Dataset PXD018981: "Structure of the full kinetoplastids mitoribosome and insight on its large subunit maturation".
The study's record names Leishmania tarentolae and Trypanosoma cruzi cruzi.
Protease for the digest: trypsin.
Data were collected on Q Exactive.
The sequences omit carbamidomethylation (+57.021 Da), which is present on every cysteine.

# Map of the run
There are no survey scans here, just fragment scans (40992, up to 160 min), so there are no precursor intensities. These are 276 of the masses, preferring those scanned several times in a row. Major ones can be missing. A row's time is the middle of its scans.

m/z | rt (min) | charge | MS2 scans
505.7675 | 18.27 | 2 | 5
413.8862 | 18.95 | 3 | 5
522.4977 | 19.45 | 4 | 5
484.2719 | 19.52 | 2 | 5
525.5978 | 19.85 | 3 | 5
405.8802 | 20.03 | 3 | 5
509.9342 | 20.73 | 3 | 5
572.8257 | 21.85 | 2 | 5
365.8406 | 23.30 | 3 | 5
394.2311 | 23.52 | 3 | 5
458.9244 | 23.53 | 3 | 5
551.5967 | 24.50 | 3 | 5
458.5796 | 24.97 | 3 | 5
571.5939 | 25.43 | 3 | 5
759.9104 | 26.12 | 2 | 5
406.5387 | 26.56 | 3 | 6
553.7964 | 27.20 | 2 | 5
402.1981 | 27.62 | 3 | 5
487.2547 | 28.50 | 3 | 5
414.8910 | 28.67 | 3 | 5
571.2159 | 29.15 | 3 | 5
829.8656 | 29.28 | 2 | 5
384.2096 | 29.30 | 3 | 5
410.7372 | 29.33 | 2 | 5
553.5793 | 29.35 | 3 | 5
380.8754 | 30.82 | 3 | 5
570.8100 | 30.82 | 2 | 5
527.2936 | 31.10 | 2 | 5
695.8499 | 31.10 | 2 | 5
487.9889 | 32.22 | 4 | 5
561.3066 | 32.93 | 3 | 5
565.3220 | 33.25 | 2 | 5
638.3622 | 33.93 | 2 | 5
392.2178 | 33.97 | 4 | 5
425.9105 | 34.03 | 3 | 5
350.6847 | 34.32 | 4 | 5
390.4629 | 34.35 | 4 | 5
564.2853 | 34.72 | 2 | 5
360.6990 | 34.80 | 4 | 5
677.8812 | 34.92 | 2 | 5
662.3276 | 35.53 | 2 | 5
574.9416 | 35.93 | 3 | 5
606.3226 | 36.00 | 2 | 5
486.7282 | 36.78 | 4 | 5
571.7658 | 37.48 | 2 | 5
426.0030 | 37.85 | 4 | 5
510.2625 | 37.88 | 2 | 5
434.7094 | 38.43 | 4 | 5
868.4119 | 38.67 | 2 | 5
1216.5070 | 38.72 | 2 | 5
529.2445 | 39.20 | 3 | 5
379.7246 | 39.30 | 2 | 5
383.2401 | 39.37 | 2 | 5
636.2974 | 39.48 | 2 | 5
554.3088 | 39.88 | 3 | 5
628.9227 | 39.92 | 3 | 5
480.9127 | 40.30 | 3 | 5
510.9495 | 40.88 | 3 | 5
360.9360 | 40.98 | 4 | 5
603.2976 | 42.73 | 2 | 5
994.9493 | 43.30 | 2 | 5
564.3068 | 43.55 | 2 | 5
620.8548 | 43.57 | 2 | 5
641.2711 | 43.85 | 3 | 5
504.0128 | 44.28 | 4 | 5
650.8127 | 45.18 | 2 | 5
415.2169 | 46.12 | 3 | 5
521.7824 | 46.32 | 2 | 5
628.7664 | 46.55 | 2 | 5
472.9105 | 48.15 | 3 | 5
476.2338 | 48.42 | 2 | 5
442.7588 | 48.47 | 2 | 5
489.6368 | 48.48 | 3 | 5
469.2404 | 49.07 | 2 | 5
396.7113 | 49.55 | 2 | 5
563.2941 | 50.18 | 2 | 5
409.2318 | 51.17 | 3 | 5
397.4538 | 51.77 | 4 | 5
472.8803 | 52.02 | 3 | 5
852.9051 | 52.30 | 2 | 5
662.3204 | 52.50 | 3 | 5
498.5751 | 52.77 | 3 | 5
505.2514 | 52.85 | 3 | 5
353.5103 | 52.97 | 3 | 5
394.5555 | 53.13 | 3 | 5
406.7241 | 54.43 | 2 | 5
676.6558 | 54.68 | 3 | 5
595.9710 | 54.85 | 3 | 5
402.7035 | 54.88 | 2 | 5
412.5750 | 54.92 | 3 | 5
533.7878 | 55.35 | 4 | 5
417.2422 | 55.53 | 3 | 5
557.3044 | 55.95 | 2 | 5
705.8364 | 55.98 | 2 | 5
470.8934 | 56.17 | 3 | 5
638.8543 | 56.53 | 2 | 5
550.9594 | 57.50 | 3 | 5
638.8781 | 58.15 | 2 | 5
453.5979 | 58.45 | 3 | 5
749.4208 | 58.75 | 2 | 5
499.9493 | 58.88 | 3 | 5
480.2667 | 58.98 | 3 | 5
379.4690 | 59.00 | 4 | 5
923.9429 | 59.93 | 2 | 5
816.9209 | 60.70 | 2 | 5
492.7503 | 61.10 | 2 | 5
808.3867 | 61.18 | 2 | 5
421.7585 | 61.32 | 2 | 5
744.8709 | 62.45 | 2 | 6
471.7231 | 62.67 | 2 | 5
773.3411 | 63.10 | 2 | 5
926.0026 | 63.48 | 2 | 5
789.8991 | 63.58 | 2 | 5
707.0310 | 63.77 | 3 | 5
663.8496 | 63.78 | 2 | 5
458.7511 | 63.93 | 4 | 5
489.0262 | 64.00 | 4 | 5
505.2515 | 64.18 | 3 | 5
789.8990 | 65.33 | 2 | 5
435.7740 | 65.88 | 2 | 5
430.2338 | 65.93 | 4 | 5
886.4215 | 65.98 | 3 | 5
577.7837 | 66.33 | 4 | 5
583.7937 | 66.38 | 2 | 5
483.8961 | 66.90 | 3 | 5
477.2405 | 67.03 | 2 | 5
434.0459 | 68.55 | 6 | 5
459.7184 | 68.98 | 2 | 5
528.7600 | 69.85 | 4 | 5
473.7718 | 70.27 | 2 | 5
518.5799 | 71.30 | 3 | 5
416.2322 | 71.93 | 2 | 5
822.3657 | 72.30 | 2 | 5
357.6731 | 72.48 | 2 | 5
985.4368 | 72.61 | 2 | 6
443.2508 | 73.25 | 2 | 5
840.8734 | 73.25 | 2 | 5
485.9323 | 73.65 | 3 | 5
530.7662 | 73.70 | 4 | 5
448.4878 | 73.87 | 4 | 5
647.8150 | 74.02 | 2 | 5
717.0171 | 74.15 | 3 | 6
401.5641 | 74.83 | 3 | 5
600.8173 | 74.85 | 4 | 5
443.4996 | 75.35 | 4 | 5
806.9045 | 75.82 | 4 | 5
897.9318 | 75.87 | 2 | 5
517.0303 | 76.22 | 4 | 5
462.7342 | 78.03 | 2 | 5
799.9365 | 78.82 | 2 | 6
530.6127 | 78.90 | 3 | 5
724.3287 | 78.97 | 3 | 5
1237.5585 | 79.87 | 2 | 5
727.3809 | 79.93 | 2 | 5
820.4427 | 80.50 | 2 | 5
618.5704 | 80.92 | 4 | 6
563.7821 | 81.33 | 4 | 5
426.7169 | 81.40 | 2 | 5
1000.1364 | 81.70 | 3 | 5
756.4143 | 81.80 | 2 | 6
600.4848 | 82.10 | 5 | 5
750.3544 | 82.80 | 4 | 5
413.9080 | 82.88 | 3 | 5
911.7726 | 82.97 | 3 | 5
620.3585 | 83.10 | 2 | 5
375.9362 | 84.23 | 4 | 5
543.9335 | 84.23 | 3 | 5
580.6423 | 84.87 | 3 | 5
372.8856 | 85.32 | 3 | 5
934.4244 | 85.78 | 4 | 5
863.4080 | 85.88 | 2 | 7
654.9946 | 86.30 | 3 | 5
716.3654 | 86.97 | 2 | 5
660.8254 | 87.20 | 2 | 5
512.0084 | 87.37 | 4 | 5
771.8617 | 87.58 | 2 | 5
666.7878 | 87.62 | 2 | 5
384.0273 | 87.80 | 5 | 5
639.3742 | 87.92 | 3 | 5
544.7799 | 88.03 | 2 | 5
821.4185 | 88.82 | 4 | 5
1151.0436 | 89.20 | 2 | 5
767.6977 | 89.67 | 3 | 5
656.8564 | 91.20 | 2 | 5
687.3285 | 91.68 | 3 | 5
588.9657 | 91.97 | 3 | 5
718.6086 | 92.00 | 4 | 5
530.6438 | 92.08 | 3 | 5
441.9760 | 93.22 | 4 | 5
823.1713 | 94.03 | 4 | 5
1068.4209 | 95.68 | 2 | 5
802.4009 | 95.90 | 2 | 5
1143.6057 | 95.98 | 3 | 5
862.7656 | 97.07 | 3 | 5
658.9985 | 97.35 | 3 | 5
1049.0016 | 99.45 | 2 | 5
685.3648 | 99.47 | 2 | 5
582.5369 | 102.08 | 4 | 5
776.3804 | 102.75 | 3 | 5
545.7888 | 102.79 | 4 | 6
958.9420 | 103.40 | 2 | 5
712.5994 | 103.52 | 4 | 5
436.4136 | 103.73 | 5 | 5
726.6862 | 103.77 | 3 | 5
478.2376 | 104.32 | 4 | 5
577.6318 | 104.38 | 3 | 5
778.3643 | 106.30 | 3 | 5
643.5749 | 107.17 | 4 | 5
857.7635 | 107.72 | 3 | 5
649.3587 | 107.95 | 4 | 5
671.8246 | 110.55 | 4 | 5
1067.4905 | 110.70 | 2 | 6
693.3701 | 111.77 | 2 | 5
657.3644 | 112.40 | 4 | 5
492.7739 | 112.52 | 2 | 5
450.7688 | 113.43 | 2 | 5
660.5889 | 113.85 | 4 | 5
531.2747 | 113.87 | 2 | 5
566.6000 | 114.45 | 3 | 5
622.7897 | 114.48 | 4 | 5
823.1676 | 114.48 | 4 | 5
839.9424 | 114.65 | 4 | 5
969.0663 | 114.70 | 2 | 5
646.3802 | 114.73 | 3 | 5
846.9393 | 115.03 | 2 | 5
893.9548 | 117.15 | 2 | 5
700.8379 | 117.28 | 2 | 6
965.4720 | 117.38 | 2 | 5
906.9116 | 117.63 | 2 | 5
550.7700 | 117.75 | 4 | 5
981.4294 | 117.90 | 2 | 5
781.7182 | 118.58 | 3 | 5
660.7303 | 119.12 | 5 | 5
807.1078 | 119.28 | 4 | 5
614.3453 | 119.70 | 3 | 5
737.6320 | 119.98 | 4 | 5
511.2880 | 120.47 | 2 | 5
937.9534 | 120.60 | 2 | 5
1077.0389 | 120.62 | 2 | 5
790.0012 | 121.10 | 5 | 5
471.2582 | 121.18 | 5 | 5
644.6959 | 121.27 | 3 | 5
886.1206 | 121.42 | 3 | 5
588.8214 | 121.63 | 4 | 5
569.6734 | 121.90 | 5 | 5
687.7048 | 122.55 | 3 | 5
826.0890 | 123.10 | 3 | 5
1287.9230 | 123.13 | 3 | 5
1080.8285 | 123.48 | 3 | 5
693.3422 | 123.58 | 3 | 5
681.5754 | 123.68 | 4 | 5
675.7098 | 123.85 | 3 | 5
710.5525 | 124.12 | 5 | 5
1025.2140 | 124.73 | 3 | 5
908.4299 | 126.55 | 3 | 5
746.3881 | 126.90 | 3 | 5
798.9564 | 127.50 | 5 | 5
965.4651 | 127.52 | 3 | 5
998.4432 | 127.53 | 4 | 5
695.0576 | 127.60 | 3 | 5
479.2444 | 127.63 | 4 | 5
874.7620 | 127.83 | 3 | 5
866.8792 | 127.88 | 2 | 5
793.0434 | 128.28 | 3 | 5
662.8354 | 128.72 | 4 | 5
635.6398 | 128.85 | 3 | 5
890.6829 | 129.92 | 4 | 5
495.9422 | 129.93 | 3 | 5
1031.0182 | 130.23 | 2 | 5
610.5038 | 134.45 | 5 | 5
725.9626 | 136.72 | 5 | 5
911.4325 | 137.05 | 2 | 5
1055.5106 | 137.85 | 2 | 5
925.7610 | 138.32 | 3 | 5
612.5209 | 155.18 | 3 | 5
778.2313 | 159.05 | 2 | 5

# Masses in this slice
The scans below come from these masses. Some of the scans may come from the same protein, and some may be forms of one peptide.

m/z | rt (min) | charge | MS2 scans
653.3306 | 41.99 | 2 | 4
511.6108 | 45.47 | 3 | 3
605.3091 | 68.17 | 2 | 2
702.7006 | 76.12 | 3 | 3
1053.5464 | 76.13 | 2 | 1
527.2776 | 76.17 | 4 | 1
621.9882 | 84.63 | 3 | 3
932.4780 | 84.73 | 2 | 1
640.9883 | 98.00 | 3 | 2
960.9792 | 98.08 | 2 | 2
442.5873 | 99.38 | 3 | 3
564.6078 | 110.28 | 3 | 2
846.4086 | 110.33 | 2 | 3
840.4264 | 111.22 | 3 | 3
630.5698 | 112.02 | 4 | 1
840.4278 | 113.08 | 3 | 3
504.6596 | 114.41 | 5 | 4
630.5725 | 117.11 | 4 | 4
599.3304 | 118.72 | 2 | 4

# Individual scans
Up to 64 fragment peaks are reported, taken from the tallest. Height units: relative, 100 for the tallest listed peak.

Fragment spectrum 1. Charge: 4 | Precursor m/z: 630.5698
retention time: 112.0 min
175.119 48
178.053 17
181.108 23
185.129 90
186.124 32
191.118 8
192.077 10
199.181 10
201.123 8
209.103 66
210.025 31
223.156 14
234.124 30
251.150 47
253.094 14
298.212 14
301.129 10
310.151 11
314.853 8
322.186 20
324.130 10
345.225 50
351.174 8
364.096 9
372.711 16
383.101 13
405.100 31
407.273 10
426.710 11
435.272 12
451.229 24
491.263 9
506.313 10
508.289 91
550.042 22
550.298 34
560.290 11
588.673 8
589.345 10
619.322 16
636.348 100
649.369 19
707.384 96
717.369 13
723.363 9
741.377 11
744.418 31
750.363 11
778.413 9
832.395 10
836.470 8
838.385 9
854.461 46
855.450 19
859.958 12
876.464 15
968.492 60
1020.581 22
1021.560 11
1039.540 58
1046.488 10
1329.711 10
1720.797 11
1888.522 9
Match: ALLHATHLYHDAHANFAQYGLR (prob. 0.90)
Assignments: 175.12 y1, 345.23 y3, 508.29 y4, 636.35 y5, 707.38 y6, 854.46 y7, 968.49 y8, 1039.54 y9, 750.36 y13++, 185.13 b2, 298.21 b3, 435.27 b4, 506.31 b5, 744.42 b7, 372.71 b7++, 491.26 y4-NH3, 619.32 y5-NH3, 589.35 b6-H2O, 181.11 int HA-CO, 209.10 int HA, 223.16 int LH-CO, 251.15 int LH, 253.09 int HD, 301.13 int YH, 310.15 int HAT, 322.19 int LHA, 324.13 int HDA

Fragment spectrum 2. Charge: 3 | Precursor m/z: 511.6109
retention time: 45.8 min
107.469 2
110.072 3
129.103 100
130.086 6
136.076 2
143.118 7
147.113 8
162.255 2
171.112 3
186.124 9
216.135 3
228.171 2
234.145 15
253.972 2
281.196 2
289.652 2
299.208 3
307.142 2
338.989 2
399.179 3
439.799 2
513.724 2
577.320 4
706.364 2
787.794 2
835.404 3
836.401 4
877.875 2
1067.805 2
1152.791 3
Match: VKGLDGKEETLESK (prob. 0.90)
Assignments: 147.11 y1, 234.15 y2, 577.32 y5, 706.36 y6, 835.40 y7, 228.17 b2, 129.10 y1-H2O, 130.09 y1-NH3, 216.14 y2-H2O, 299.21 int KGL

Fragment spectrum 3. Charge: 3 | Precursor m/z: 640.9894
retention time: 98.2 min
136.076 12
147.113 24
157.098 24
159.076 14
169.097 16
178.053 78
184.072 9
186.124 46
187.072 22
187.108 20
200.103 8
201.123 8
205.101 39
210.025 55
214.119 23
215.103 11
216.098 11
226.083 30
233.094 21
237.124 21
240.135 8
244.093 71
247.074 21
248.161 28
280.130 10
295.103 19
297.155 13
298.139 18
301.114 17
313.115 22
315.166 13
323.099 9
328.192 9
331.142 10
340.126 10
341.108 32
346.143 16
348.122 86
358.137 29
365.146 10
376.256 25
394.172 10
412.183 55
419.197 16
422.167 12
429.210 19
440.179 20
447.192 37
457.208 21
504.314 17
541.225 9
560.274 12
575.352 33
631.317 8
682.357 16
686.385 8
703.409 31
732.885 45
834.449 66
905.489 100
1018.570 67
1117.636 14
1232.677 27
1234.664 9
Match: GGENVTMDVLAMQAQKTK (prob. 0.99)
Assignments: 147.11 y1, 248.16 y2, 376.26 y3, 504.31 y4, 575.35 y5, 703.41 y6, 834.45 y7, 905.49 y8, 1018.57 y9, 1117.64 y10, 1232.68 y11, 682.36 y12++, 732.89 y13++, 244.09 b3, 358.14 b4, 457.21 b5, 686.39 y6-NH3, 226.08 b3-H2O, 340.13 b4-H2O, 341.11 b4-NH3, 440.18 b5-NH3, 541.23 b6-NH3, 216.10 a3, 429.21 a5, 159.08 int GE-CO, 186.12 int NV-CO, 187.07 int GE, 187.11 int DV-CO, 200.10 int QA, 201.12 int VT, 205.10 int TM-CO, 214.12 int NV, 215.10 int DV, 233.09 int TM, 247.07 int MD, 297.16 int NVT-H2O, 301.11 int GEN, 315.17 int NVT, 331.14 int AMQ, 346.14 int MDV, 348.12 int TMD, 447.19 int VTMD

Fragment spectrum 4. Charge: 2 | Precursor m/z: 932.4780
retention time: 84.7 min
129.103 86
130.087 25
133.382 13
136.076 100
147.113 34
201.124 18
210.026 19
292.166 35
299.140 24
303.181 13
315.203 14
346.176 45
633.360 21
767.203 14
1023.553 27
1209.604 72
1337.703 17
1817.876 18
Match: VTYYKGEGSFVSANTIK (prob. 0.90)
Assignments: 147.11 y1, 633.36 y6, 1023.55 y10, 1209.60 y12, 1337.70 y13, 201.12 b2, 129.10 y1-H2O, 130.09 y1-NH3, 346.18 b3-H2O, 292.17 int YK, 136.08 Y immonium

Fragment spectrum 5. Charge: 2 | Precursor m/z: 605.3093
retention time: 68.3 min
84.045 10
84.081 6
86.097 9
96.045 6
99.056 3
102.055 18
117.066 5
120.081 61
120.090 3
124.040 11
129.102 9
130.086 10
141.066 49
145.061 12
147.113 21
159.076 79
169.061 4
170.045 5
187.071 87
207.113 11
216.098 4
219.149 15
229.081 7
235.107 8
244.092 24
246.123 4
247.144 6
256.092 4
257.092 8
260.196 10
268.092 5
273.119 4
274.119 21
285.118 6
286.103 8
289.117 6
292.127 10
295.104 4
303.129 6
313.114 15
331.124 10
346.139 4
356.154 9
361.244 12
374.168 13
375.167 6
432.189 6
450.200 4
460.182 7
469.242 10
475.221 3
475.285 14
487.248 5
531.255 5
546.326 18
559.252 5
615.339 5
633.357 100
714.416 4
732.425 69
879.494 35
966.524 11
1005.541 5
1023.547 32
Relative to scan 4, the neutral mass is about 654.34 Da lighter. Shared peaks include scan 4's y1, y6 and y10.
Match: GEGSFVSANTIK (prob. 0.99)
Assignments: 147.11 y1, 260.20 y2, 361.24 y3, 475.29 y4, 546.33 y5, 633.36 y6, 732.43 y7, 879.49 y8, 966.52 y9, 1023.55 y10, 187.07 b2, 244.09 b3, 331.12 b4, 129.10 y1-H2O, 130.09 y1-NH3, 714.42 y7-H2O, 1005.54 y10-H2O, 169.06 b2-H2O, 313.11 b4-H2O, 460.18 b5-H2O, 559.25 b6-H2O, 159.08 a2, 216.10 a3, 303.13 a4, 117.07 int GS-CO, 145.06 int GS, 207.11 int SF-CO, 219.15 int FV-CO, 235.11 int SF, 247.14 int FV, 273.12 int SAN, 274.12 int GSF-H2O, 292.13 int GSF, 374.17 int SANT, 84.05 E-H2O immonium, 84.08 K-NH3 immonium, 86.10 L/I immonium, 102.06 E immonium, 120.08 F immonium

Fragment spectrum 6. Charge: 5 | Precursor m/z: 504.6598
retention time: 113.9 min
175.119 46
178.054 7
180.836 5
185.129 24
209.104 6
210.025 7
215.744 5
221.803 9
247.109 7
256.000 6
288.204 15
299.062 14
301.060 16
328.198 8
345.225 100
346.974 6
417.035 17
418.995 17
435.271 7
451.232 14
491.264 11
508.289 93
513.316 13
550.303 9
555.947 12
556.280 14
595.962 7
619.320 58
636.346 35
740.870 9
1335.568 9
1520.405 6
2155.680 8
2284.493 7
The same neutral mass as scan 1, at another charge, but 2 min later. Shared peaks include that scan's b2, b4, y1, y3, y4 and y5.
Match: ALLHATHLYHDAHANFAQYGLR (prob. 0.90)
Assignments: 175.12 y1, 288.20 y2, 345.23 y3, 508.29 y4, 636.35 y5, 185.13 b2, 435.27 b4, 740.87 b13++, 555.95 b15+++, 328.20 y3-NH3, 491.26 y4-NH3, 619.32 y5-NH3, 209.10 int HA, 556.28 b15+++ M+1

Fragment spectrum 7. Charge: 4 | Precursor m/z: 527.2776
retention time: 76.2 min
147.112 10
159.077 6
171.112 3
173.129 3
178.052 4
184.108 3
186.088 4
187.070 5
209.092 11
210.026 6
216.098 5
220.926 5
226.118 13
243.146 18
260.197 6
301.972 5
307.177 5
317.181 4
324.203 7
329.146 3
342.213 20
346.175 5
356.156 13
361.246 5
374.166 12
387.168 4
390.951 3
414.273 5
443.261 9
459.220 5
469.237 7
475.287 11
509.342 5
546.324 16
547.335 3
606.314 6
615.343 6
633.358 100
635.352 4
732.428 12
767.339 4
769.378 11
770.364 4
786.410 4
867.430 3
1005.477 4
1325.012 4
Compared with scan 4, this peptide measures about 242.14 Da heavier. Shared peaks include that scan's y1 and y6. Shifted by that mass: that scan's b2 to 443.26 (b4 here).
Match: NKVTYYKGEGSFVSANTIK (prob. 0.99)
Assignments: 147.11 y1, 260.20 y2, 361.25 y3, 475.29 y4, 546.32 y5, 633.36 y6, 317.18 y6++, 732.43 y7, 243.15 b2, 342.21 b3, 443.26 b4, 769.38 b6, 615.34 y6-H2O, 226.12 b2-NH3, 324.20 b3-H2O, 469.24 b8-NH3++, 159.08 int SA, 186.09 int AN, 187.07 int GE, 216.10 int NT, 374.17 int SANT

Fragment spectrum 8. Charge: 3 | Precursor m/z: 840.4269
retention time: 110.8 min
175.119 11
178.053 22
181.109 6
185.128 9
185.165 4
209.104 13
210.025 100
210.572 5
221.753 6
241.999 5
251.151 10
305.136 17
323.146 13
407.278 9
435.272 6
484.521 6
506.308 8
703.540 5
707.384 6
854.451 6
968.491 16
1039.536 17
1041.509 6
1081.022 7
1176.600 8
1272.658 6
Same neutral mass as scan 6, in a different charge state, but 3 min earlier. The peaks in common include that scan's b2, b4 and y1.
Match: ALLHATHLYHDAHANFAQYGLR (prob. 0.90)
Assignments: 175.12 y1, 707.38 y6, 854.45 y7, 968.49 y8, 1039.54 y9, 1176.60 y10, 185.13 b2, 435.27 b4, 506.31 b5, 1272.66 b11, 407.28 a4, 323.15 int HAN

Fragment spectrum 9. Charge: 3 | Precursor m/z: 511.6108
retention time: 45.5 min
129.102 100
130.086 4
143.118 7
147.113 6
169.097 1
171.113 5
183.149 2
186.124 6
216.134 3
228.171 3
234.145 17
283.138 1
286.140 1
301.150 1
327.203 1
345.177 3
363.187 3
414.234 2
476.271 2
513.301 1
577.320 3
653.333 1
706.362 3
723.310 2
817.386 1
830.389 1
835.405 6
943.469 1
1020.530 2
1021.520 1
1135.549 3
Same precursor as scan 2 and at about the same time. The peaks in common include scan 2's b2, y1, y2, y5, y6 and y7.
Match: VKGLDGKEETLESK (prob. 0.99)
Assignments: 147.11 y1, 234.15 y2, 363.19 y3, 476.27 y4, 577.32 y5, 706.36 y6, 835.41 y7, 1020.53 y9, 1135.55 y10, 653.33 y12++, 228.17 b2, 513.30 b5, 414.23 b8++, 129.10 y1-H2O, 130.09 y1-NH3, 216.13 y2-H2O, 345.18 y3-H2O, 817.39 y7-H2O, 286.14 int GLD, 301.15 int DGK

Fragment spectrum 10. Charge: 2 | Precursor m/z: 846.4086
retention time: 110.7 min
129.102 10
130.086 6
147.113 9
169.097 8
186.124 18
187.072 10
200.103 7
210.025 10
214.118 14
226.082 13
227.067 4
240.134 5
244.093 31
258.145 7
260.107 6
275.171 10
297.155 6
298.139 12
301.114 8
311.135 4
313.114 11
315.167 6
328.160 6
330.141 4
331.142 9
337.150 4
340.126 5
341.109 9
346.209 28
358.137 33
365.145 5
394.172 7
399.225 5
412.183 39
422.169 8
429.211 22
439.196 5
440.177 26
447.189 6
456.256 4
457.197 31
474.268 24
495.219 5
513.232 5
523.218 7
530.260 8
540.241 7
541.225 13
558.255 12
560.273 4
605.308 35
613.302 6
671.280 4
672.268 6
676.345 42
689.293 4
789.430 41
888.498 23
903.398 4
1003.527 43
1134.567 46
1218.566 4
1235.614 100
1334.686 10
Compared with scan 3, this peptide measures about 229.14 Da lighter. Recurring here: that scan's b3, b4 and y1. Shifted by that mass: scan 3's y4 to 275.17 (y2 here), y5 to 346.21 (y3 here), y6 to 474.27 (y4 here), y7 to 605.31 (y5 here), y8 to 676.35 (y6 here).
Match: GGENVTMDVLAMQAQK (prob. 0.99)
Assignments: 147.11 y1, 275.17 y2, 346.21 y3, 474.27 y4, 605.31 y5, 676.35 y6, 789.43 y7, 888.50 y8, 1003.53 y9, 1134.57 y10, 1235.61 y11, 1334.69 y12, 244.09 b3, 358.14 b4, 558.26 b6, 689.29 b7, 129.10 y1-H2O, 130.09 y1-NH3, 258.15 y2-NH3, 456.26 y4-H2O, 226.08 b3-H2O, 340.13 b4-H2O, 341.11 b4-NH3, 439.20 b5-H2O, 440.18 b5-NH3, 540.24 b6-H2O, 541.23 b6-NH3, 671.28 b7-H2O, 672.27 b7-NH3, 330.14 a4, 530.26 a6, 186.12 int NV-CO, 187.07 int GE, 200.10 int QA, 214.12 int NV, 260.11 int MQ, 297.16 int NVT-H2O, 301.11 int GEN, 315.17 int NVT, 328.16 int QAQ, 331.14 int AMQ, 399.23 int DVLA, 447.19 int VTMD

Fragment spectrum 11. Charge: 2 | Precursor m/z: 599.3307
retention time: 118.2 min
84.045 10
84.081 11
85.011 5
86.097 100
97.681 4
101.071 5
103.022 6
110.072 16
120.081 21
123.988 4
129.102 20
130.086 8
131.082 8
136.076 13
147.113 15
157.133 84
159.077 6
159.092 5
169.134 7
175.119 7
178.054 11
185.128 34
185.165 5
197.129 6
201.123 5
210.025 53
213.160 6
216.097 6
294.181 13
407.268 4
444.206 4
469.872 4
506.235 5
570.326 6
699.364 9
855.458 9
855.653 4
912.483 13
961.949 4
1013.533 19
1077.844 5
Match: ALTGGVEYLFK (prob. 0.99)
Assignments: 147.11 y1, 294.18 y2, 407.27 y3, 570.33 y4, 699.36 y5, 855.46 y7, 912.48 y8, 1013.53 y9, 185.13 b2, 129.10 y1-H2O, 130.09 y1-NH3, 157.13 a2, 131.08 int TG-CO, 159.08 int TG, 216.10 int TGG, 84.05 E-H2O immonium, 84.08 K-NH3 immonium, 86.10 L/I immonium, 120.08 F immonium, 136.08 Y immonium

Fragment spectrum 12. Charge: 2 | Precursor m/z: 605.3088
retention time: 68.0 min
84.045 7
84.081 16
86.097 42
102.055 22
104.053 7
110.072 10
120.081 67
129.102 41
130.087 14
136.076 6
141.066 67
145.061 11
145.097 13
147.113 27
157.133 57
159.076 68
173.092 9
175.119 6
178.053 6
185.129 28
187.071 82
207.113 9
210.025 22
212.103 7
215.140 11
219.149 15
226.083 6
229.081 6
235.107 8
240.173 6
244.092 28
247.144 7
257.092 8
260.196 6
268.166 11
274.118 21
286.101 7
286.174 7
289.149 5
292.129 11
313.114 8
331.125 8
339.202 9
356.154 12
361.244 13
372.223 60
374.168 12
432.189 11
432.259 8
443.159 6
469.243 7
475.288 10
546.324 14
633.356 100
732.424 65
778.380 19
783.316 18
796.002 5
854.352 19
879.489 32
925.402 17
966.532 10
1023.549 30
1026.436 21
The same precursor as scan 5 and at about the same time. Shared peaks include scan 5's y3, y4, y5, y6, y7, y8, y9 and y10.
Match: GEGSFVSANTIK (prob. 0.99)
Assignments: 147.11 y1, 260.20 y2, 361.24 y3, 475.29 y4, 546.32 y5, 633.36 y6, 732.42 y7, 879.49 y8, 966.53 y9, 1023.55 y10, 187.07 b2, 244.09 b3, 331.13 b4, 129.10 y1-H2O, 130.09 y1-NH3, 226.08 b3-H2O, 313.11 b4-H2O, 159.08 a2, 145.06 int GS, 207.11 int SF-CO, 215.14 int TI, 219.15 int FV-CO, 235.11 int SF, 247.14 int FV, 274.12 int GSF-H2O, 292.13 int GSF, 374.17 int SANT, 84.05 E-H2O immonium, 84.08 K-NH3 immonium, 86.10 L/I immonium, 102.06 E immonium, 120.08 F immonium

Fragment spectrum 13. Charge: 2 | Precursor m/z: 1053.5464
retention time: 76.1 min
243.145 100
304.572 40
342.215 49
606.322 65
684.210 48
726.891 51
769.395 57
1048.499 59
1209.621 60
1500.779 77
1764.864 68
Same neutral mass as scan 7, in a different charge state and at about the same time. Shared peaks include that scan's b2, b3 and b6.
Match: NKVTYYKGEGSFVSANTIK (prob. 0.90)
Assignments: 1209.62 y12, 1500.78 y14, 1764.86 y16, 243.15 b2, 342.22 b3, 606.32 b5, 769.40 b6

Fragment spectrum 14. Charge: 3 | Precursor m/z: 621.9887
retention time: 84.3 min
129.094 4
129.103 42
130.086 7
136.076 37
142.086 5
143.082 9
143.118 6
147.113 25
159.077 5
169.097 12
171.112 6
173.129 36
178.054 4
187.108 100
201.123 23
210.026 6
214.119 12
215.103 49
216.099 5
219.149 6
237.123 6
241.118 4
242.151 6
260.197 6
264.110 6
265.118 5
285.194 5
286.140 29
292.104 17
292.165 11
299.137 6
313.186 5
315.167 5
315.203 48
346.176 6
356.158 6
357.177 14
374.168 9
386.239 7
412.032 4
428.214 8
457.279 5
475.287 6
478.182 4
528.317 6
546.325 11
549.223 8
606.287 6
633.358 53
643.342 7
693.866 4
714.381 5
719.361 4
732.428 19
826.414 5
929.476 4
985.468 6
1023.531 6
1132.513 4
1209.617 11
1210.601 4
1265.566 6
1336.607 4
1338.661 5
The same neutral mass as scan 4, at another charge and at about the same time. The peaks in common include that scan's b2, y1, y6 and y12.
Match: VTYYKGEGSFVSANTIK (prob. 0.99)
Assignments: 147.11 y1, 260.20 y2, 475.29 y4, 546.33 y5, 633.36 y6, 732.43 y7, 1209.62 y12, 201.12 b2, 985.47 b9, 129.10 y1-H2O, 130.09 y1-NH3, 457.28 y4-H2O, 528.32 y5-H2O, 346.18 b3-H2O, 173.13 a2, 315.17 int KGE, 374.17 int SANT, 136.08 Y immonium

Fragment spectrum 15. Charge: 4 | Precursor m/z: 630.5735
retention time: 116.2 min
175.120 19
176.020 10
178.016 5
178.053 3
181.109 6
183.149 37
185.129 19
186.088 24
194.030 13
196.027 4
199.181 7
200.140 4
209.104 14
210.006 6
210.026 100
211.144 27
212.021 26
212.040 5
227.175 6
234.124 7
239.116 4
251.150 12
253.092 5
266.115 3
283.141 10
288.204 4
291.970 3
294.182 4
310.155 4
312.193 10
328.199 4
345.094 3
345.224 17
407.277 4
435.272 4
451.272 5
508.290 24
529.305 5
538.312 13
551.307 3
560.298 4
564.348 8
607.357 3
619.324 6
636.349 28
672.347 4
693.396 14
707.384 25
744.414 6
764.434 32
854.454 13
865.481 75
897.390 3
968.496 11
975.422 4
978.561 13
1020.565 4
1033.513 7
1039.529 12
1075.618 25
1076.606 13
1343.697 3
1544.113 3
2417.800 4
Same neutral mass as scan 6, in a different charge state, but 2 min later. Shared peaks include scan 6's b2, b4, y1, y2, y3, y4 and y5.
Match: ALLHATHLYHDAHANFAQYGLR (prob. 0.99)
Assignments: 175.12 y1, 288.20 y2, 345.22 y3, 508.29 y4, 636.35 y5, 707.38 y6, 854.45 y7, 968.50 y8, 1039.53 y9, 185.13 b2, 435.27 b4, 607.36 b6, 744.41 b7, 1020.57 b9, 1343.70 b12, 672.35 b12++, 328.20 y3-NH3, 619.32 y5-NH3, 407.28 a4

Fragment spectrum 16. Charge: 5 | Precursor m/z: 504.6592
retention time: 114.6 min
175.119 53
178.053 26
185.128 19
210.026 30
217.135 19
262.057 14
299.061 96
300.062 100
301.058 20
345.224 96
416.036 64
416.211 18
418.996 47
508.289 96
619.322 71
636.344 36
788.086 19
The same precursor as scan 6. The peaks in common include scan 6's b2, y1, y3, y4 and y5.
Match: ALLHATHLYHDAHANFAQYGLR (prob. 0.60)
Assignments: 175.12 y1, 345.22 y3, 508.29 y4, 636.34 y5, 185.13 b2, 619.32 y5-NH3

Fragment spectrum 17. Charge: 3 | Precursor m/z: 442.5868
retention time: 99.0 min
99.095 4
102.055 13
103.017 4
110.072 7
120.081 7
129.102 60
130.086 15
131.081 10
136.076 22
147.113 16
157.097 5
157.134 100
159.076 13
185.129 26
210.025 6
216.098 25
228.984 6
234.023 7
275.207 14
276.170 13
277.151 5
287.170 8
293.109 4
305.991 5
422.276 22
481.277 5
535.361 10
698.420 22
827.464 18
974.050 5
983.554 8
Relative to scan 11, this peptide measures about 128.09 Da heavier. Recurring here: that scan's b2 and y1. Moved by the same mass: that scan's y2 to 422.28 (y3 here), y3 to 535.36 (y4 here), y4 to 698.42 (y5 here), y5 to 827.46 (y6 here), y7 to 983.55 (y8 here).
Match: ALTGGVEYLFKK (prob. 0.99)
Assignments: 147.11 y1, 275.21 y2, 422.28 y3, 535.36 y4, 698.42 y5, 827.46 y6, 983.55 y8, 185.13 b2, 129.10 y1-H2O, 130.09 y1-NH3, 481.28 b6-H2O, 157.13 a2, 131.08 int TG-CO, 157.10 int GV, 159.08 int TG, 216.10 int TGG, 276.17 int FK, 102.06 E immonium, 120.08 F immonium, 136.08 Y immonium

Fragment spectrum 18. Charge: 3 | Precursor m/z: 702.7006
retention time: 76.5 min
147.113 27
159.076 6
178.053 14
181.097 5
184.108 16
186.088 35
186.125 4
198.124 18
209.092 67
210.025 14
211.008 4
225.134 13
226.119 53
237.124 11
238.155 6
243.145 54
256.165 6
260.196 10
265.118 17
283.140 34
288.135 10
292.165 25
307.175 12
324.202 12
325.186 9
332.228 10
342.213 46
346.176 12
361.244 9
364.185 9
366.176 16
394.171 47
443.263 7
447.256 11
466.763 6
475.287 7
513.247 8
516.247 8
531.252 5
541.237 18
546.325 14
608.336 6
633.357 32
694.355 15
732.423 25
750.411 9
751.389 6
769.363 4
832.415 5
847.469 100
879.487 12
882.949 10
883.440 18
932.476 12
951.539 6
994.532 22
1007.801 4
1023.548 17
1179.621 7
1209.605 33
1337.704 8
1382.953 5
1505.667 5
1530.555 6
The same neutral mass as scan 7, in a different charge state and at about the same time. The peaks in common include scan 7's b4, y1, y2, y3, y4, y5, y6 and y7.
Match: NKVTYYKGEGSFVSANTIK (prob. 0.99)
Assignments: 147.11 y1, 260.20 y2, 361.24 y3, 475.29 y4, 546.33 y5, 633.36 y6, 732.42 y7, 879.49 y8, 1023.55 y10, 1209.61 y12, 1337.70 y13, 832.42 y15++, 882.95 y16++, 932.48 y17++, 243.15 b2, 342.21 b3, 443.26 b4, 225.13 b2-H2O, 226.12 b2-NH3, 324.20 b3-H2O, 325.19 b3-NH3, 346.18 int VTY-H2O, 364.19 int VTY

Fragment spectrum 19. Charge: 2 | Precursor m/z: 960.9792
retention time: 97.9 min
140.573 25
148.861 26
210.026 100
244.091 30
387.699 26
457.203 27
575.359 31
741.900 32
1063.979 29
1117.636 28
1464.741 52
Same neutral mass as scan 3, at another charge and at about the same time. The peaks in common include scan 3's b3, b5, y5 and y10.
Match: GGENVTMDVLAMQAQKTK (prob. 0.60)
Assignments: 575.36 y5, 1117.64 y10, 1464.74 y13, 244.09 b3, 457.20 b5

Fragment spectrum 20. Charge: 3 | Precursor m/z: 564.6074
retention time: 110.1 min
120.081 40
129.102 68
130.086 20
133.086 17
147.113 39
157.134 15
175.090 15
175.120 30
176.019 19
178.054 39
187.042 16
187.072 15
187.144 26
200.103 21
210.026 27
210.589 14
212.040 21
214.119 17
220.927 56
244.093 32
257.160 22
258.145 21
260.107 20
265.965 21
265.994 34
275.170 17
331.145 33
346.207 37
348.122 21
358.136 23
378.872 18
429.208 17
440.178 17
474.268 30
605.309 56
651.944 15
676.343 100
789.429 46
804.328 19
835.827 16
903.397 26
The same neutral mass as scan 10, at another charge. Shared peaks include that scan's b4, y1, y2, y3, y4, y5, y6 and y7.
Match: GGENVTMDVLAMQAQK (prob. 0.99)
Assignments: 147.11 y1, 275.17 y2, 346.21 y3, 474.27 y4, 605.31 y5, 676.34 y6, 789.43 y7, 244.09 b3, 358.14 b4, 804.33 b8, 903.40 b9, 129.10 y1-H2O, 130.09 y1-NH3, 257.16 y2-H2O, 258.15 y2-NH3, 440.18 b5-NH3, 187.07 int GE, 200.10 int QA, 214.12 int NV, 260.11 int MQ, 331.15 int AMQ, 348.12 int TMD

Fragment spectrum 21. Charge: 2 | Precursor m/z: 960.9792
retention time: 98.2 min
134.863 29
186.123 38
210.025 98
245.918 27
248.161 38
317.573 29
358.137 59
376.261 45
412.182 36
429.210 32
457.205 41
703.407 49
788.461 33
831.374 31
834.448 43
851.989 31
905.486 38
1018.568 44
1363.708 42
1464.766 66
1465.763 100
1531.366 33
The same neutral mass as scan 3, in a different charge state and at about the same time. The peaks in common include that scan's b4, b5, y2, y3, y6, y7, y8 and y9.
Match: GGENVTMDVLAMQAQKTK (prob. 0.99)
Assignments: 248.16 y2, 376.26 y3, 703.41 y6, 834.45 y7, 905.49 y8, 1018.57 y9, 1363.71 y12, 1464.77 y13, 358.14 b4, 457.21 b5, 429.21 a5, 1465.76 y13 M+1

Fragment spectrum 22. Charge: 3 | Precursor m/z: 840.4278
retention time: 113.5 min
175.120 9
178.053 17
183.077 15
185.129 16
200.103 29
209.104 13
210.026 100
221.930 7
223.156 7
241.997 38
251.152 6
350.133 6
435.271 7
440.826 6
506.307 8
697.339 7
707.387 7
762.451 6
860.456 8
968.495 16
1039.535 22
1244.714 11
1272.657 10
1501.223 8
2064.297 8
The same neutral mass as scan 6, at another charge and at about the same time. Recurring here: that scan's b2, b4 and y1.
Match: ALLHATHLYHDAHANFAQYGLR (prob. 0.90)
Assignments: 175.12 y1, 707.39 y6, 968.50 y8, 1039.54 y9, 185.13 b2, 435.27 b4, 506.31 b5, 1272.66 b11

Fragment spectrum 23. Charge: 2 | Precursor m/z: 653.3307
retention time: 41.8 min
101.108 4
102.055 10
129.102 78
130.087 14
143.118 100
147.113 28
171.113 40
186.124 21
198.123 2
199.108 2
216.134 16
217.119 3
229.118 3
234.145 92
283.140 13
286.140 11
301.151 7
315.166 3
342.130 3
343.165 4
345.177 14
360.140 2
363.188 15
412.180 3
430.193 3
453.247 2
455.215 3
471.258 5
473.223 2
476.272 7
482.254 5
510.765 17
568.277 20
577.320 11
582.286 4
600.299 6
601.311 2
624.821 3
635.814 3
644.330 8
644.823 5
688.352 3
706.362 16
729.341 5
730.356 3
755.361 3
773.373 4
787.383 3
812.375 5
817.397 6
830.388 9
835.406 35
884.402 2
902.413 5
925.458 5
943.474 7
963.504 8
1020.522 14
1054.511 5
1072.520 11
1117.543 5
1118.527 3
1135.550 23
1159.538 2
Compared with scan 9, this peptide measures about 227.16 Da lighter. The peaks in common include that scan's y2, y3, y4, y5, y6, y7, y9 and y10. Moved by the same mass: that scan's b5 to 286.14 (b3 here).
Match: GLDGKEETLESK (prob. 0.99)
Assignments: 147.11 y1, 234.15 y2, 363.19 y3, 476.27 y4, 577.32 y5, 706.36 y6, 835.41 y7, 963.50 y8, 482.25 y8++, 1020.52 y9, 510.77 y9++, 1135.55 y10, 568.28 y10++, 624.82 y11++, 171.11 b2, 286.14 b3, 343.17 b4, 471.26 b5, 600.30 b6, 729.34 b7, 830.39 b8, 943.47 b9, 1072.52 b10, 1159.54 b11, 129.10 y1-H2O, 130.09 y1-NH3, 216.13 y2-H2O, 217.12 y2-NH3, 345.18 y3-H2O, 688.35 y6-H2O, 817.40 y7-H2O, 1117.54 y10-H2O, 1118.53 y10-NH3, 453.25 b5-H2O, 582.29 b6-H2O, 812.38 b8-H2O, 925.46 b9-H2O, 1054.51 b10-H2O, 143.12 a2, 315.17 a4, 644.33 prec-H2O++, 644.82 prec-NH3++, 186.12 int GK, 229.12 int LD, 301.15 int DGK, 342.13 int EET-H2O, 360.14 int EET, 430.19 int DGKE, 473.22 int EETL, 101.11 K immonium, 102.06 E immonium

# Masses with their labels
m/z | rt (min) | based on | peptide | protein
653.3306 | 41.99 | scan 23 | GLDGKEETLESK | Dihydrolipoyl dehydrogenase (A0A640KRD1)
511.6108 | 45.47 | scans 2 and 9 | VKGLDGKEETLESK | Dihydrolipoyl dehydrogenase (A0A640KRD1)
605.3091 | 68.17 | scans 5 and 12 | GEGSFVSANTIK | Dihydrolipoyl dehydrogenase (A0A640KRD1)
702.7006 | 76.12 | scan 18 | NKVTYYKGEGSFVSANTIK | Dihydrolipoyl dehydrogenase (A0A640KRD1)
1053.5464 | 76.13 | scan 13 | NKVTYYKGEGSFVSANTIK | Dihydrolipoyl dehydrogenase (A0A640KRD1)
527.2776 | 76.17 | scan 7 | NKVTYYKGEGSFVSANTIK | Dihydrolipoyl dehydrogenase (A0A640KRD1)
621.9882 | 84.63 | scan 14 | VTYYKGEGSFVSANTIK | Dihydrolipoyl dehydrogenase (A0A640KRD1)
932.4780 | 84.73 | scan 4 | VTYYKGEGSFVSANTIK | Dihydrolipoyl dehydrogenase (A0A640KRD1)
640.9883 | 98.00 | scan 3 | GGENVTMDVLAMQAQKTK | Dihydrolipoyl dehydrogenase (A0A640KRD1)
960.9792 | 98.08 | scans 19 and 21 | GGENVTMDVLAMQAQKTK | Dihydrolipoyl dehydrogenase (A0A640KRD1)
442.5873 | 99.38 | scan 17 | ALTGGVEYLFKK | Dihydrolipoyl dehydrogenase (A0A640KRD1)
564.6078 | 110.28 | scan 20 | GGENVTMDVLAMQAQK | Dihydrolipoyl dehydrogenase (A0A640KRD1)
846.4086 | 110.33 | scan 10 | GGENVTMDVLAMQAQK | Dihydrolipoyl dehydrogenase (A0A640KRD1)
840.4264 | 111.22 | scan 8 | ALLHATHLYHDAHANFAQYGLR | Dihydrolipoyl dehydrogenase (A0A640KRD1)
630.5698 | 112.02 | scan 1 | ALLHATHLYHDAHANFAQYGLR | Dihydrolipoyl dehydrogenase (A0A640KRD1)
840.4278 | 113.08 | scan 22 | ALLHATHLYHDAHANFAQYGLR | Dihydrolipoyl dehydrogenase (A0A640KRD1)
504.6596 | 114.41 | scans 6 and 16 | ALLHATHLYHDAHANFAQYGLR | Dihydrolipoyl dehydrogenase (A0A640KRD1)
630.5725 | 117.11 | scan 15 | ALLHATHLYHDAHANFAQYGLR | Dihydrolipoyl dehydrogenase (A0A640KRD1)
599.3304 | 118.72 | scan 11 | ALTGGVEYLFK | Dihydrolipoyl dehydrogenase (A0A640KRD1)

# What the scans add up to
- Scans 1, 2, 3, 4, 5, 6, 7, 8, 9, 10, 11, 12, 13, 14, 15, 17, 18, 20, 21, 22 and 23: 10 peptides of Dihydrolipoyl dehydrogenase (LtaPh_3235200, A0A640KRD1). These scans cover residues 60-99 and 103-147 of its 476 residues. Scans 16 and 19 may belong here too.